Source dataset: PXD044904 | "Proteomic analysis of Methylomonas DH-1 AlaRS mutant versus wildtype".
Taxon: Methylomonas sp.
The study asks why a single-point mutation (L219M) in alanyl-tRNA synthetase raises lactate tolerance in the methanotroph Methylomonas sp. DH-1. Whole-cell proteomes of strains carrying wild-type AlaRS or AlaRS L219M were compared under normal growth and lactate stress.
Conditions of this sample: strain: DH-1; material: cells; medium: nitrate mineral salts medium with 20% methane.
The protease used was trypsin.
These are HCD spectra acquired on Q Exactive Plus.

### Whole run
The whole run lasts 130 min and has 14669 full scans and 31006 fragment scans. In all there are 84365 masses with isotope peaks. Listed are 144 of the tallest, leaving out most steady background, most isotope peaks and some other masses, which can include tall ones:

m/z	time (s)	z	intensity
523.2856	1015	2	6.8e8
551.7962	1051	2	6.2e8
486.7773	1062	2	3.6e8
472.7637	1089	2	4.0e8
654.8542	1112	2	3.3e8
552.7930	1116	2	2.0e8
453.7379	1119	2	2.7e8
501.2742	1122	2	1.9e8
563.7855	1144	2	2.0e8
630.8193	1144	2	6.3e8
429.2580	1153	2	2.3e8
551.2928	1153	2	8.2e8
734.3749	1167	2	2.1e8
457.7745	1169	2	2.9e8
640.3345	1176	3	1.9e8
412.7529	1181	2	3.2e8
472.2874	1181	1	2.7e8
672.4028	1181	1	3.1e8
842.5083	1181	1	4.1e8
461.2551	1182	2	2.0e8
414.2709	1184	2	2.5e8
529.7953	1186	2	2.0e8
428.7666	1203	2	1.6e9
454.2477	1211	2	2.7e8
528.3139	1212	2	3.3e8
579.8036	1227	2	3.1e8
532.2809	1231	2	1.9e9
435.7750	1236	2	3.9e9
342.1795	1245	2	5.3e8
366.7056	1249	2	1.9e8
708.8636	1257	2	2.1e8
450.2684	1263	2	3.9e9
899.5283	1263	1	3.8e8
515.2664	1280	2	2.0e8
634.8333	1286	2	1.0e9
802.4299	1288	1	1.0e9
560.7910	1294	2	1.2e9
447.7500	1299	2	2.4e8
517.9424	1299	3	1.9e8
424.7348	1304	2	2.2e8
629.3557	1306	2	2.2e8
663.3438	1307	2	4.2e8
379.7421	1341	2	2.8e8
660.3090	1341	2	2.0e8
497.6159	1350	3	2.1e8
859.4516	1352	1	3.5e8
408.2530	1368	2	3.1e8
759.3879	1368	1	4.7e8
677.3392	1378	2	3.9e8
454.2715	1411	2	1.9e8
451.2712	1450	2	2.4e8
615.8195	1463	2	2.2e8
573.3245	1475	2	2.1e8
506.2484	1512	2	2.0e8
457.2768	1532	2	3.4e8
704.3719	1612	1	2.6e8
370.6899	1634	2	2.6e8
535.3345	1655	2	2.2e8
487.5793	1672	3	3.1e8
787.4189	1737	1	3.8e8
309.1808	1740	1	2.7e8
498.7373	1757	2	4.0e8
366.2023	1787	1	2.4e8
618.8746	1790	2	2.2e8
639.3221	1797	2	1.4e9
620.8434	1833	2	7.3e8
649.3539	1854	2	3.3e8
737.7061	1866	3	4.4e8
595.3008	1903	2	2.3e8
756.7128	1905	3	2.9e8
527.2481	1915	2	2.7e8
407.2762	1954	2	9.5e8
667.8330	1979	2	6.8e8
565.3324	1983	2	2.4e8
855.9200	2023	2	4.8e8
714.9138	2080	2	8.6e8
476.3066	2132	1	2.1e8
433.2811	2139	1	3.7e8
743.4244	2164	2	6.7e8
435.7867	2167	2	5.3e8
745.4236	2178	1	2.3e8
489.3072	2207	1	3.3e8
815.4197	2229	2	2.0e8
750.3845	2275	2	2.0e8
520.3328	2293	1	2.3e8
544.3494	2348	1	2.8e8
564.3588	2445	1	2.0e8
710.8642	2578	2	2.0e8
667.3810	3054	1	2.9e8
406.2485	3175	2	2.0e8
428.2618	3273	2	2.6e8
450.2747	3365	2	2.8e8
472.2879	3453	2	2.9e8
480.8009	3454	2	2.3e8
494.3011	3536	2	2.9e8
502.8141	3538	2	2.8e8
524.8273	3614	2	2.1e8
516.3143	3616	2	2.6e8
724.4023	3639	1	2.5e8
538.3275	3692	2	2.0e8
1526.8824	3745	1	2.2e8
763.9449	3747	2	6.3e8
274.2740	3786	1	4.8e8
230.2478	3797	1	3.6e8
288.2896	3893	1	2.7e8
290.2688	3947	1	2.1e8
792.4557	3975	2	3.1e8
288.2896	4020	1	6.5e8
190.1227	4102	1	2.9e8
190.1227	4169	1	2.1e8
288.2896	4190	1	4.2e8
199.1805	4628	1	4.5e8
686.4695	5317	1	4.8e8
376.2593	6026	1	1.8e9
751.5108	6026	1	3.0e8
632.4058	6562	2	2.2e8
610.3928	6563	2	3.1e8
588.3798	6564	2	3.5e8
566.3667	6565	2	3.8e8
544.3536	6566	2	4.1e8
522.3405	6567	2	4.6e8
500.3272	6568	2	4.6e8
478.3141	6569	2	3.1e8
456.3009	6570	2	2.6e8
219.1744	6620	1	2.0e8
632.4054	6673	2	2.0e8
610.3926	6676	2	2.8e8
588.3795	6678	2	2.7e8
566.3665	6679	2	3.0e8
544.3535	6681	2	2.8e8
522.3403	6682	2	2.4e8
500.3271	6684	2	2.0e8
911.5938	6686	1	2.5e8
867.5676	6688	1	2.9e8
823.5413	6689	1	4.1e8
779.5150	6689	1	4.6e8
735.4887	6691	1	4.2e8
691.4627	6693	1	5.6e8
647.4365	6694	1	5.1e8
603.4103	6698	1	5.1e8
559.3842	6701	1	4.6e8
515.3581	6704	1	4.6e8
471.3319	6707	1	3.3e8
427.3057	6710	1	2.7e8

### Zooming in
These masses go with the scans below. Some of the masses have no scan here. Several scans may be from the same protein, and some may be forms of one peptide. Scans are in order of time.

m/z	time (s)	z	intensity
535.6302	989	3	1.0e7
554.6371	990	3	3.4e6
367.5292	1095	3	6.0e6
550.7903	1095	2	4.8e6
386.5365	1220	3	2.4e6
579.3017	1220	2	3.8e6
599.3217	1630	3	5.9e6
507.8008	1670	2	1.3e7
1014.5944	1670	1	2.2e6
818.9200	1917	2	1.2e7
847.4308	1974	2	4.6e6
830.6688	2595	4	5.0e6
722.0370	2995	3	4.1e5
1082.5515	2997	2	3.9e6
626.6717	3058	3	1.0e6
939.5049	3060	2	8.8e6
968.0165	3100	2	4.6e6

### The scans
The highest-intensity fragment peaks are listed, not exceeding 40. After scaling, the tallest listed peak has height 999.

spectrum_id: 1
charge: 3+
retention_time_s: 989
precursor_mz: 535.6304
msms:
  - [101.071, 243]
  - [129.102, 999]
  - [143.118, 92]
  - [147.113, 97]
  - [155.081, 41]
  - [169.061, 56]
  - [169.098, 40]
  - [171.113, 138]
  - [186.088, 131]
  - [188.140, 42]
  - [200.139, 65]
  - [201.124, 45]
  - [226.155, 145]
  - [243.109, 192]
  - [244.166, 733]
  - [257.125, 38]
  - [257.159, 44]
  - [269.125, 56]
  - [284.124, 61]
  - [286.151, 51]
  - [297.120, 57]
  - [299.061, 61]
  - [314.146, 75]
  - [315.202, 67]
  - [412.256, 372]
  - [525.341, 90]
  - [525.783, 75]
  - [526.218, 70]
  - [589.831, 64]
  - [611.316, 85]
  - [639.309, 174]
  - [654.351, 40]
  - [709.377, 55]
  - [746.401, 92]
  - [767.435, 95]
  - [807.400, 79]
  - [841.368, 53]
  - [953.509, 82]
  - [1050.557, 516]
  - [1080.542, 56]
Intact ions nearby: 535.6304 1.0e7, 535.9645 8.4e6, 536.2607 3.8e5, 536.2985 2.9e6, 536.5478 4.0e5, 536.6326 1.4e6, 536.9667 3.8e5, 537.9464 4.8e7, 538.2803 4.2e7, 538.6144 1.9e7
Annotated peaks:
147.113 y1+ +K
244.166 y2+ +P
315.202 y3+ +A
412.256 y4+ +P
525.341 y5+ +L
767.435 y8+ +GGQ
953.509 y10+ +GE
1050.557 y11+ +P
525.783 y11++
589.831 y12++ +K
746.401 y16++
171.113 b2+ +IG
1080.542 b12+
129.102 y1-H2O+
226.155 y2-H2O+
709.377 y15-NH3++
143.118 a2+
155.081 PG internal
169.098 PA internal
186.088 GQ internal
200.139 AK internal
243.109 GQG internal
257.125 QGA internal
257.159 GAK internal
284.124 PGE internal
314.146 GQGA internal
101.071 Q immonium
Candidates:
- IGQGAKPGEGGQLPAPK	firm
Protein: Glutamate synthase large subunit (A1356_08100, A0A291IKY5, Methylomonas koyamae)

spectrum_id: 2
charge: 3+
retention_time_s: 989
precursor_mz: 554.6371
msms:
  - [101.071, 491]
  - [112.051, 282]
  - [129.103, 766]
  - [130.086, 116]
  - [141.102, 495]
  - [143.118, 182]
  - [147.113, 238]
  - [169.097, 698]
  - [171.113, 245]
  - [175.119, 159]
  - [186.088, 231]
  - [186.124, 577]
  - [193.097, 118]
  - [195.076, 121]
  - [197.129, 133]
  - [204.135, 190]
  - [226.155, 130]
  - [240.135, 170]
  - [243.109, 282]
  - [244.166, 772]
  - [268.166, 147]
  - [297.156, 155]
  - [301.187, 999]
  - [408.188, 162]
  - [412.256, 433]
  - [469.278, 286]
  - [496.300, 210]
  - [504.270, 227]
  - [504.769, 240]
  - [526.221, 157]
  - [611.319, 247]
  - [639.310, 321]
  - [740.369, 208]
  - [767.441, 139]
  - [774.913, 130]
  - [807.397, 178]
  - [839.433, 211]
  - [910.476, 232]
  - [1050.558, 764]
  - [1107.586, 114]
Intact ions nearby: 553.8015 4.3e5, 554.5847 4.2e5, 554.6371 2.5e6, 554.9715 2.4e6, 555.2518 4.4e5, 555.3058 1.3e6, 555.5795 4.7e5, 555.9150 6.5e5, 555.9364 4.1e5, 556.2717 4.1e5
Annotated peaks:
147.113 y1+ +K
244.166 y2+ +P
412.256 y4+ +PA
767.441 y8+
1050.558 y11+ +PGE
774.913 y16++
171.113 b2+ +IG
129.103 y1-H2O+
130.086 y1-NH3+
226.155 y2-H2O+
143.118 a2+
243.109 GQG internal
101.071 Q immonium
Candidates:
- IGQGAK[+57.0215]PGEGGQLPAPK	speculative
- [+57.0215]-IGQGAKPGEGGQLPAPK	speculative
- IGQGAKPGE[+57.0215]GGQLPAPK	speculative
Protein: Glutamate synthase large subunit (A1356_08100, A0A291IKY5, Methylomonas koyamae), if the peptide is right

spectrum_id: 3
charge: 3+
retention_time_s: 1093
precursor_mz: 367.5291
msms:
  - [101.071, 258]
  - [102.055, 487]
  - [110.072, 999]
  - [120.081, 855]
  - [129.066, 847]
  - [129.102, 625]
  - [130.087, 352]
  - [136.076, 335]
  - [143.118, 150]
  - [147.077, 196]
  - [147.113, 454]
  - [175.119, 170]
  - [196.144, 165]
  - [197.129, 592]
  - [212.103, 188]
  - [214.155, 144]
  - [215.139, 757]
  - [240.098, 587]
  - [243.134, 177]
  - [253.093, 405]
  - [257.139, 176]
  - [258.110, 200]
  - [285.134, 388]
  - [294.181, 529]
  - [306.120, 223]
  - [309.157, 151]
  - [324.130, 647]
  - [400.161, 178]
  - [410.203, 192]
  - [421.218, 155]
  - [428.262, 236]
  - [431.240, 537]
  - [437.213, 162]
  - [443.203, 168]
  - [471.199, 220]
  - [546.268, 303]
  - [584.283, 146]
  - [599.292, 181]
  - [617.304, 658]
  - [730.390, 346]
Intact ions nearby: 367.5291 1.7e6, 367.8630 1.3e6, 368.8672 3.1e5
Annotated peaks:
147.113 y1+ +K
294.181 y2+ +F
431.240 y3+ +H
546.268 y4+ +D
617.304 y5+ +A
309.157 y5++
730.390 y6+ +L
243.134 b2+ +LE
129.102 y1-H2O+
130.087 y1-NH3+
599.292 y5-H2O+
421.218 y7-NH3++
215.139 a2+
240.098 EQ-H2O internal
253.093 DH internal
257.139 HF-CO internal
258.110 EQ internal
285.134 HF internal
324.130 ADH internal
400.161 DHF internal
437.213 LADH internal
471.199 ADHF internal
101.071 Q immonium
102.055 E immonium
110.072 H immonium
120.081 F immonium
Candidates:
- LEQLADHFK	firm
Protein: Glutamate synthase large subunit (A1356_08100, A0A291IKY5, Methylomonas koyamae)

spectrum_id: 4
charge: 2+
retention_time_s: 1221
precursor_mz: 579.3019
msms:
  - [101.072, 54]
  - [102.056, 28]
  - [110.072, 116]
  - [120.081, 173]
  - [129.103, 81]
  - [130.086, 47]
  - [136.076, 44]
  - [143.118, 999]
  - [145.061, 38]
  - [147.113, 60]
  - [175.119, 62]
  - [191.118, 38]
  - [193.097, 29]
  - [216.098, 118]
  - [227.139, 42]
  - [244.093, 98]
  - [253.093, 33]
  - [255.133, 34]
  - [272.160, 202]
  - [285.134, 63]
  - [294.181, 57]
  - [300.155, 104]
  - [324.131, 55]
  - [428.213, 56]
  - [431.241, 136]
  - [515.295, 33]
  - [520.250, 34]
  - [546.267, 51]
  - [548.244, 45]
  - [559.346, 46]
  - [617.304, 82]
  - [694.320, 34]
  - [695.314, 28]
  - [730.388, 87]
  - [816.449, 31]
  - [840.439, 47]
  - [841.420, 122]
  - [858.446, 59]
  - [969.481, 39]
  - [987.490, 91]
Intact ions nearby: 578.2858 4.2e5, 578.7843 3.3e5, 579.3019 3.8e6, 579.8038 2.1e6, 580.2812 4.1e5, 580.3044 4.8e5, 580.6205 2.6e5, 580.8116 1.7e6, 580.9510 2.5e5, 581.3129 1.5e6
Relative to scan 3, the neutral mass is about 57.02 Da heavier. Shared peaks include scan 3's y1+, y2+, y3+, y4+, y5+ and y6+. Shifted by that mass: scan 3's b2+ to 300.155.
Annotated peaks:
147.113 y1+ +K
294.181 y2+ +F
431.241 y3+ +H
546.267 y4+ +D
617.304 y5+ +A
730.388 y6+ +L
858.446 y7+ +Q
987.490 y8+ +E
300.155 b2+ +[+57.0215]-LE
428.213 b3+ +Q
129.103 y1-H2O+
130.086 y1-NH3+
840.439 y7-H2O+
841.420 y7-NH3+
969.481 y8-H2O+
143.118 a1+
272.160 a2+
253.093 DH internal
285.134 HF internal
324.131 ADH internal
101.072 Q immonium
102.056 E immonium
110.072 H immonium
120.081 F immonium
Candidates:
- [+57.0215]-LEQLADHFK	good
Protein: Glutamate synthase large subunit (A1356_08100, A0A291IKY5, Methylomonas koyamae)

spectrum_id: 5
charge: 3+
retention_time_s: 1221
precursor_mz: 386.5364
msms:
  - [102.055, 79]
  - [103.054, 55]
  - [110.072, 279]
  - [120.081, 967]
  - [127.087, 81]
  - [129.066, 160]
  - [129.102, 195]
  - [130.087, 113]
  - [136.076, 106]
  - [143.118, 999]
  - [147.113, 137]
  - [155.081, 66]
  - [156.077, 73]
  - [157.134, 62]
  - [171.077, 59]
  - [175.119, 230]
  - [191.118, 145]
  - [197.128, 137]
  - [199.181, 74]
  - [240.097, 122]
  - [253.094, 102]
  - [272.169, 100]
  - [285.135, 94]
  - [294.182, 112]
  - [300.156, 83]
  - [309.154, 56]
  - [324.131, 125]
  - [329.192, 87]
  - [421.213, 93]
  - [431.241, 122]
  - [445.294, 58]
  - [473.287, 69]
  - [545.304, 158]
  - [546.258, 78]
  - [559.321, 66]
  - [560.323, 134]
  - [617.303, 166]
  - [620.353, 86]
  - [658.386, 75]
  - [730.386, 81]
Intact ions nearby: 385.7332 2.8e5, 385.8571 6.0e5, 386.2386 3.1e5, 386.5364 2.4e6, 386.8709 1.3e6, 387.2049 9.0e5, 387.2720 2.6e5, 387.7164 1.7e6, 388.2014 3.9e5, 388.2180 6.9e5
Same neutral mass as scan 4, in a different charge state and at about the same time. The peaks in common include that scan's b2+, y1+, y2+, y3+, y4+, y5+ and y6+.
Annotated peaks:
147.113 y1+ +K
294.182 y2+ +F
431.241 y3+ +H
546.258 y4+ +D
617.303 y5+ +A
309.154 y5++
730.386 y6+ +L
300.156 b2+ +[+57.0215]-LE
129.102 y1-H2O+
130.087 y1-NH3+
421.213 y7-NH3++
143.118 a1+
253.094 DH internal
285.135 HF internal
324.131 ADH internal
102.055 E immonium
110.072 H immonium
120.081 F immonium
Candidates:
- [+57.0215]-LEQLADHFK	fair
- LE[+57.0215]QLADHFK	speculative
Protein: Glutamate synthase large subunit (A1356_08100, A0A291IKY5, Methylomonas koyamae), if the peptide is right

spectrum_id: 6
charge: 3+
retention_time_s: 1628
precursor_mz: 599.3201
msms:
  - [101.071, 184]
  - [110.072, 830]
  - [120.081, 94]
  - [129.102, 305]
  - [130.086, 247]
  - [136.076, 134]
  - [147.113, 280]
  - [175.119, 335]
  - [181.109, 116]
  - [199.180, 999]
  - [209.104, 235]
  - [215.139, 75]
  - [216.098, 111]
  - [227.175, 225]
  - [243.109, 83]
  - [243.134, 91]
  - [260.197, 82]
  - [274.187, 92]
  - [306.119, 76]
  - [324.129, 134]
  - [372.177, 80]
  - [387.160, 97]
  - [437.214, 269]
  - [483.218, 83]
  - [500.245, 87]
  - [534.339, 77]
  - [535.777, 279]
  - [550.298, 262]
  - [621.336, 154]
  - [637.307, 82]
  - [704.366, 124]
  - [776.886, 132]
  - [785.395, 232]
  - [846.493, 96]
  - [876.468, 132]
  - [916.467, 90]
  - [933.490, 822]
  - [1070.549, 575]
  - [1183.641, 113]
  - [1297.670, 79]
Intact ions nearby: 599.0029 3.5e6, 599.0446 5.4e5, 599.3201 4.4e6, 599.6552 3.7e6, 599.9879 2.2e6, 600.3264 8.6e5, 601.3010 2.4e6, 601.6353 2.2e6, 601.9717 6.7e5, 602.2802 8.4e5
Annotated peaks:
175.119 y1+ +R
274.187 y2+ +V
534.339 y4+ +FL
876.468 y7+ +NNN
933.490 y8+ +G
1070.549 y9+ +H
535.777 y9++
1183.641 y10+ +L
1297.670 y11+ +N
785.395 y14++ +GSQ
227.175 b2+ +LL
916.467 y8-NH3+
776.886 y14-NH3++
199.180 a2+
216.098 SQ internal
243.109 QN internal
387.160 GSQN internal
101.071 Q immonium
110.072 H immonium
120.081 F immonium
Candidates:
- LLGSQNLHGNNNFLVR	good
Protein: Glutamate synthase large subunit (A1356_08100, A0A291IKY5, Methylomonas koyamae)
Likely also present: HADLLATNLDKETLIK/3 at m/z 599.00, with y1+ 147.113, b2+ 209.104, y2+ 260.197, b3+ 324.129, b4+ 437.214, b5+ 550.298, b6+ 621.336, y7+ 846.493

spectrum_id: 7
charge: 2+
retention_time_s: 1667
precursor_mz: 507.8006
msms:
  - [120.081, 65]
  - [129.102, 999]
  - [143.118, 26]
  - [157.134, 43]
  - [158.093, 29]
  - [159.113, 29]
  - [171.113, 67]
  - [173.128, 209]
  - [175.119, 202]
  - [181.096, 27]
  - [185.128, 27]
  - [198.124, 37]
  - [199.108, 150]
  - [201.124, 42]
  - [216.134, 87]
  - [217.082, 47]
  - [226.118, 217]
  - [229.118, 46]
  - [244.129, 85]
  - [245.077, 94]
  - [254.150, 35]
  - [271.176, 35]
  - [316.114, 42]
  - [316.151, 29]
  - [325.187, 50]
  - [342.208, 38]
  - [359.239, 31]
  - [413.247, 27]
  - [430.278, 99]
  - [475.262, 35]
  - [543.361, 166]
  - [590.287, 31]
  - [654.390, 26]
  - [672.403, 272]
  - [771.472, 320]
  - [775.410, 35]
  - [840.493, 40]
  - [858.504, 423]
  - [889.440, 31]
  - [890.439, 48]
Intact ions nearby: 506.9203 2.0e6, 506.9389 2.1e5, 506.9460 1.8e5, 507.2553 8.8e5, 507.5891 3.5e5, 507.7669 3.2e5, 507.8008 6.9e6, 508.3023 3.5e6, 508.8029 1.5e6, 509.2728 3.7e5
Annotated peaks:
175.119 y1+ +R
359.239 y3+ +AL
430.278 y4+ +A
543.361 y5+ +I
672.403 y6+ +E
771.472 y7+ +V
858.504 y8+ +S
244.129 b2+ +[+57.0215]-VS
158.093 y1-NH3+
271.176 y2-NH3+
413.247 y4-NH3+
654.390 y6-H2O+
226.118 b2-H2O+
325.187 b3-H2O+
129.102 a1+
216.134 a2+
157.134 IA-CO internal
185.128 IA internal
201.124 VE-CO internal
229.118 VE internal
316.151 SVE internal
Candidates:
- [+57.0215]-VSVEIAALR	good
Protein: Glutamate synthase large subunit (A1356_08100, A0A291IKY5, Methylomonas koyamae)

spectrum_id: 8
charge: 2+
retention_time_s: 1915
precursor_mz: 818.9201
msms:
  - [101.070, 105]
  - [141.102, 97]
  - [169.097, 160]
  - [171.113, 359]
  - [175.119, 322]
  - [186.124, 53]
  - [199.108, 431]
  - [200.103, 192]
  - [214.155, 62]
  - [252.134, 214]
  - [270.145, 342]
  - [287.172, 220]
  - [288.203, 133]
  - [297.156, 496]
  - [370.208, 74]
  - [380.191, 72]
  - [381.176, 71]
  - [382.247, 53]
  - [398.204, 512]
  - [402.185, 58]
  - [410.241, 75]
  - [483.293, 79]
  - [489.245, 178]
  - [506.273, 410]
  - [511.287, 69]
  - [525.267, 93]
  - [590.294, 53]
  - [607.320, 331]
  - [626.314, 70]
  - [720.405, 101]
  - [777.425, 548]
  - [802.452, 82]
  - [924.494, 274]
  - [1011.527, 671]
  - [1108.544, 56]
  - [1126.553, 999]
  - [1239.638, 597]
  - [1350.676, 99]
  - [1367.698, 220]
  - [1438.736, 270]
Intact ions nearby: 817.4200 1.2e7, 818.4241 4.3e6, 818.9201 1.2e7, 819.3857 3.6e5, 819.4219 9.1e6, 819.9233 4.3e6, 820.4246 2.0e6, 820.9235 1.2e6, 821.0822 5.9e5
Annotated peaks:
175.119 y1+ +R
506.273 y4+ +PAY
607.320 y5+ +T
720.405 y6+ +I
777.425 y7+ +G
924.494 y8+ +F
1011.527 y9+ +S
1126.553 y10+ +D
1239.638 y11+ +I
1367.698 y12+ +Q
1438.736 y13+ +A
199.108 b2+ +TP
270.145 b3+ +A
398.204 b4+ +Q
511.287 b5+ +I
626.314 b6+ +D
489.245 y4-NH3+
590.294 y5-NH3+
1108.544 y10-H2O+
1350.676 y12-NH3+
252.134 b3-H2O+
380.191 b4-H2O+
381.176 b4-NH3+
171.113 a2+
370.208 a4+
483.293 a5+
141.102 PA-CO internal
169.097 PA internal
200.103 AQ internal
297.156 PAQ internal
410.241 PAQI internal
525.267 PAQID internal
101.070 Q immonium
Candidates:
- TPAQIDSFGITPAYR	firm
Protein: Glutamate synthase large subunit (A1356_08100, A0A291IKY5, Methylomonas koyamae)

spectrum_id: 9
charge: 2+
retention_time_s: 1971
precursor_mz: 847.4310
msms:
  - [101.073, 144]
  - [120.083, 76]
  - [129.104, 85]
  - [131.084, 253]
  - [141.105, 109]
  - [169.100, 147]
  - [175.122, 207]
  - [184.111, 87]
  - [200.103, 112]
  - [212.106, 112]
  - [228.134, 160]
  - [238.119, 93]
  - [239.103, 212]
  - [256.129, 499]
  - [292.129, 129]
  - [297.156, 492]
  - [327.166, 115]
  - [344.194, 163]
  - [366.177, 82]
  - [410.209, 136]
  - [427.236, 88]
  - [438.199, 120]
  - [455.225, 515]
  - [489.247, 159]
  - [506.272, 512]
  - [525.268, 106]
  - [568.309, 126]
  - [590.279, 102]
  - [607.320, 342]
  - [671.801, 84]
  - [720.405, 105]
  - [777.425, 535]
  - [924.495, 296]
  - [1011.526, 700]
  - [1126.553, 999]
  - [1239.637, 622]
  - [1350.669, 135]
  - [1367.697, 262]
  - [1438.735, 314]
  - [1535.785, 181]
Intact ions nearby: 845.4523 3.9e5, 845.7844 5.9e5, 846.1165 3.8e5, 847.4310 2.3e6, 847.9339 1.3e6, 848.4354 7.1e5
Against scan 8, the neutral mass is about 57.02 Da heavier. Recurring here: that scan's y6+, y7+, y8+, y9+, y10+, y11+, y12+ and y13+. Moved by the same mass: scan 8's b2+ to 256.129, b3+ to 327.166, b4+ to 455.225, b5+ to 568.309.
Annotated peaks:
175.122 y1+ +R
506.272 y4+ +PAY
607.320 y5+ +T
720.405 y6+ +I
777.425 y7+ +G
924.495 y8+ +F
1011.526 y9+ +S
1126.553 y10+ +D
1239.637 y11+ +I
1367.697 y12+ +Q
1438.735 y13+ +A
1535.785 y14+ +P
256.129 b2+ +[+57.0215]-TP
327.166 b3+ +A
455.225 b4+ +Q
568.309 b5+ +I
489.247 y4-NH3+
1350.669 y12-NH3+
238.119 b2-H2O+
438.199 b4-NH3+
131.084 a1+
228.134 a2+
200.103 AQ internal
292.129 SFG internal
297.156 PAQ internal
525.268 PAQID internal
120.083 F immonium
Candidates:
- [+57.0215]-TPAQIDSFGITPAYR	good
Protein: Glutamate synthase large subunit (A1356_08100, A0A291IKY5, Methylomonas koyamae)

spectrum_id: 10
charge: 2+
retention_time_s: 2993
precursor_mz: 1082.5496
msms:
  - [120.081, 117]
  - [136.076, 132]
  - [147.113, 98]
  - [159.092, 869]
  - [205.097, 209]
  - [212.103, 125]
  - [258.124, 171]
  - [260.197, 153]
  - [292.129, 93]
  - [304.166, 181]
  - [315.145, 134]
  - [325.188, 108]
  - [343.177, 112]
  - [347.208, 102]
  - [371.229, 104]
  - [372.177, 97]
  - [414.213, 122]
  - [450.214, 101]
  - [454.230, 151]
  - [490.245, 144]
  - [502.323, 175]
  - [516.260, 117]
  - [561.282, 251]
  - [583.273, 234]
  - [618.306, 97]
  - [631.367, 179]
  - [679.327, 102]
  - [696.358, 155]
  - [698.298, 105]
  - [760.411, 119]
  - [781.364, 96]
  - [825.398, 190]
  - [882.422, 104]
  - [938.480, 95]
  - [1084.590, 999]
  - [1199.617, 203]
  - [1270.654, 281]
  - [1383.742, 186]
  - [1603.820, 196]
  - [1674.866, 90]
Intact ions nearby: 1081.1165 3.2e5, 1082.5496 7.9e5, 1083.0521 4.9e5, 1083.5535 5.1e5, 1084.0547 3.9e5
Annotated peaks:
147.113 y1+ +K
260.197 y2+ +I
502.323 y4+ +IE
631.367 y5+ +E
760.411 y6+ +E
1084.590 y9+ +PNL
1199.617 y10+ +D
1270.654 y11+ +A
1383.742 y12+ +L
1603.820 y14+ +GY
1674.866 y15+ +A
205.097 b2+ +FG
304.166 b3+ +V
490.245 b4+ +W
561.282 b5+ +A
618.306 b6+ +G
781.364 b7+ +Y
371.229 y3-H2O+
212.103 PN internal
258.124 WA internal
292.129 AGY internal
315.145 WAG internal
325.188 PNL internal
343.177 GVW internal
372.177 LEE internal
414.213 GVWA internal
454.230 PNLE internal
583.273 PNLEE internal
696.358 PNLEEI internal
120.081 F immonium
136.076 Y immonium
159.092 W immonium
Candidates:
- FGVWAGYLADPNLEEIEIK	firm
Protein: Glutamate synthase large subunit (A1356_08100, A0A291IKY5, Methylomonas koyamae)

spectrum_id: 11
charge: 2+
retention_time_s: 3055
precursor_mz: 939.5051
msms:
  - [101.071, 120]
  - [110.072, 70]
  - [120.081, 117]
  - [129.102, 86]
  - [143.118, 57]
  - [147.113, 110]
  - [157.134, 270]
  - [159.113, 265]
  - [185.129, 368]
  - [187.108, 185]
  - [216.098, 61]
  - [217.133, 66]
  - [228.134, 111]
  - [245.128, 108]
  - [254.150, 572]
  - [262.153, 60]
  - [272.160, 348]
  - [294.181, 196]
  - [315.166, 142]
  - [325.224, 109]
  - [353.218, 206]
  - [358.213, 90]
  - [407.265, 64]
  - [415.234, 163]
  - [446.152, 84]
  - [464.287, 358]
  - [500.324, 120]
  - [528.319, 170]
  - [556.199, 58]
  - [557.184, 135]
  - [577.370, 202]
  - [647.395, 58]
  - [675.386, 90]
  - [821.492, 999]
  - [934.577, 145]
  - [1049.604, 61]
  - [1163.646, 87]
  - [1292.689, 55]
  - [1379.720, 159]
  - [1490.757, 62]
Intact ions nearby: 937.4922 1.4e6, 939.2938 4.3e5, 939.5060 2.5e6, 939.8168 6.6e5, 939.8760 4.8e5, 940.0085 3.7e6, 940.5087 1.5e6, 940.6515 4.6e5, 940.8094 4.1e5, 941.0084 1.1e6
Annotated peaks:
147.113 y1+ +K
294.181 y2+ +F
407.265 y3+ +L
464.287 y4+ +G
577.370 y5+ +L
821.492 y7+ +PF
934.577 y8+ +I
1049.604 y9+ +D
1163.646 y10+ +N
1292.689 y11+ +E
1379.720 y12+ +S
185.129 b2+ +AL
272.160 b3+ +S
129.102 y1-H2O+
1490.757 y13-NH3+
254.150 b3-H2O+
353.218 b4-H2O+
157.134 a2+
159.113 SV-CO internal
187.108 SV internal
216.098 QS internal
217.133 PF-CO internal
228.134 VQ internal
245.128 PF internal
315.166 SVQ internal
358.213 IPF internal
415.234 PFLG internal
446.152 SEND internal
528.319 PFLGL internal
675.386 PFLGLF internal
101.071 Q immonium
120.081 F immonium
Candidates:
- ALSVQSENDIPFLGLFK	firm
Protein: Glutamate synthase large subunit (A1356_08100, A0A291IKY5, Methylomonas koyamae)

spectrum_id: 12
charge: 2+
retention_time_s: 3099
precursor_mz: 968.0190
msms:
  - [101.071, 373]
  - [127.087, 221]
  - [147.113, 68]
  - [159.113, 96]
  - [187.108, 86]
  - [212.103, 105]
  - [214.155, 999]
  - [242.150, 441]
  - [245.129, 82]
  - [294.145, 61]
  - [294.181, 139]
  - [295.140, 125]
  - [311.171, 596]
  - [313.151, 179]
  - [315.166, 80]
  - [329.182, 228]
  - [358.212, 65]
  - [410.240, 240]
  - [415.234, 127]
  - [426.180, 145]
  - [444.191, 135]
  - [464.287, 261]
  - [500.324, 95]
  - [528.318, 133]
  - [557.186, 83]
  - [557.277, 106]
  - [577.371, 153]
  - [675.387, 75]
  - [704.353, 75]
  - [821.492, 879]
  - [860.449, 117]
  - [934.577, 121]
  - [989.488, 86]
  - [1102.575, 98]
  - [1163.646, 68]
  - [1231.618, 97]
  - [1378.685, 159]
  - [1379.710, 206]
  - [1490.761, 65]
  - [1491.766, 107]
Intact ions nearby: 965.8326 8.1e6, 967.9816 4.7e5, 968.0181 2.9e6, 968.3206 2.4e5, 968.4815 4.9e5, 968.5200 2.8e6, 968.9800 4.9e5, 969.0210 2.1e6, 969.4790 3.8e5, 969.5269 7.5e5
Compared with scan 11, the neutral mass is about 57.03 Da heavier. Recurring here: that scan's y1+, y2+, y4+, y5+, y7+, y8+, y10+ and y12+. Shifted by that mass: scan 11's b2+ to 242.150, b3+ to 329.182.
Annotated peaks:
147.113 y1+ +K
294.181 y2+ +F
464.287 y4+ +GL
577.371 y5+ +L
821.492 y7+ +PF
934.577 y8+ +I
1163.646 y10+ +ND
1379.710 y12+ +SE
242.150 b2+ +[+57.0215]-AL
329.182 b3+ +S
1490.761 y13-NH3+
311.171 b3-H2O+
410.240 b4-H2O+
101.071 a1+
214.155 a2+
159.113 SV-CO internal
187.108 SV internal
245.129 PF internal
315.166 SVQ internal
358.212 IPF internal
415.234 PFLG internal
528.318 PFLGL internal
675.387 PFLGLF internal
1491.766 y13-NH3+ iso1
Candidates:
- [+57.0215]-ALSVQSENDIPFLGLFK	fair
Protein: Glutamate synthase large subunit (A1356_08100, A0A291IKY5, Methylomonas koyamae), if the peptide is right

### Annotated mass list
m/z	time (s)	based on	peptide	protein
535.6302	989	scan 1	IGQGAKPGEGGQLPAPK	Glutamate synthase large subunit (A0A291IKY5)
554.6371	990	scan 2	IGQGAK[+57.0215]PGEGGQLPAPK (only a guess)	Glutamate synthase large subunit (A0A291IKY5), if the peptide is right
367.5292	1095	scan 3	LEQLADHFK	Glutamate synthase large subunit (A0A291IKY5)
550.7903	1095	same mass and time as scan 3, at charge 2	LEQLADHFK	Glutamate synthase large subunit (A0A291IKY5)
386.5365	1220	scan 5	[+57.0215]-LEQLADHFK (uncertain)	Glutamate synthase large subunit (A0A291IKY5), if the peptide is right
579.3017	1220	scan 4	[+57.0215]-LEQLADHFK	Glutamate synthase large subunit (A0A291IKY5)
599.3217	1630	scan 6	LLGSQNLHGNNNFLVR	Glutamate synthase large subunit (A0A291IKY5)
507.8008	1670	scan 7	[+57.0215]-VSVEIAALR	Glutamate synthase large subunit (A0A291IKY5)
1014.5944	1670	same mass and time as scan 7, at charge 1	[+57.0215]-VSVEIAALR	Glutamate synthase large subunit (A0A291IKY5)
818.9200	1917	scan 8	TPAQIDSFGITPAYR	Glutamate synthase large subunit (A0A291IKY5)
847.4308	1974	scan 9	[+57.0215]-TPAQIDSFGITPAYR	Glutamate synthase large subunit (A0A291IKY5)
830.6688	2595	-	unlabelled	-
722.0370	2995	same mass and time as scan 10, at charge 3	FGVWAGYLADPNLEEIEIK	Glutamate synthase large subunit (A0A291IKY5)
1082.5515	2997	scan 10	FGVWAGYLADPNLEEIEIK	Glutamate synthase large subunit (A0A291IKY5)
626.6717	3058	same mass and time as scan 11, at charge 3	ALSVQSENDIPFLGLFK	Glutamate synthase large subunit (A0A291IKY5)
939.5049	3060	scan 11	ALSVQSENDIPFLGLFK	Glutamate synthase large subunit (A0A291IKY5)
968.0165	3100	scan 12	[+57.0215]-ALSVQSENDIPFLGLFK (uncertain)	Glutamate synthase large subunit (A0A291IKY5), if the peptide is right

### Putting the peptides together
- Scans 1, 3, 4, 6, 7, 8, 9, 10 and 11: 7 peptides of Glutamate synthase large subunit (A1356_08100, A0A291IKY5, Methylomonas koyamae). These scans cover residues 778-794, 845-859, 898-913, 938-946 and 1060-1104 of its 1827 residues. Scans 2, 5 and 12 may belong here too.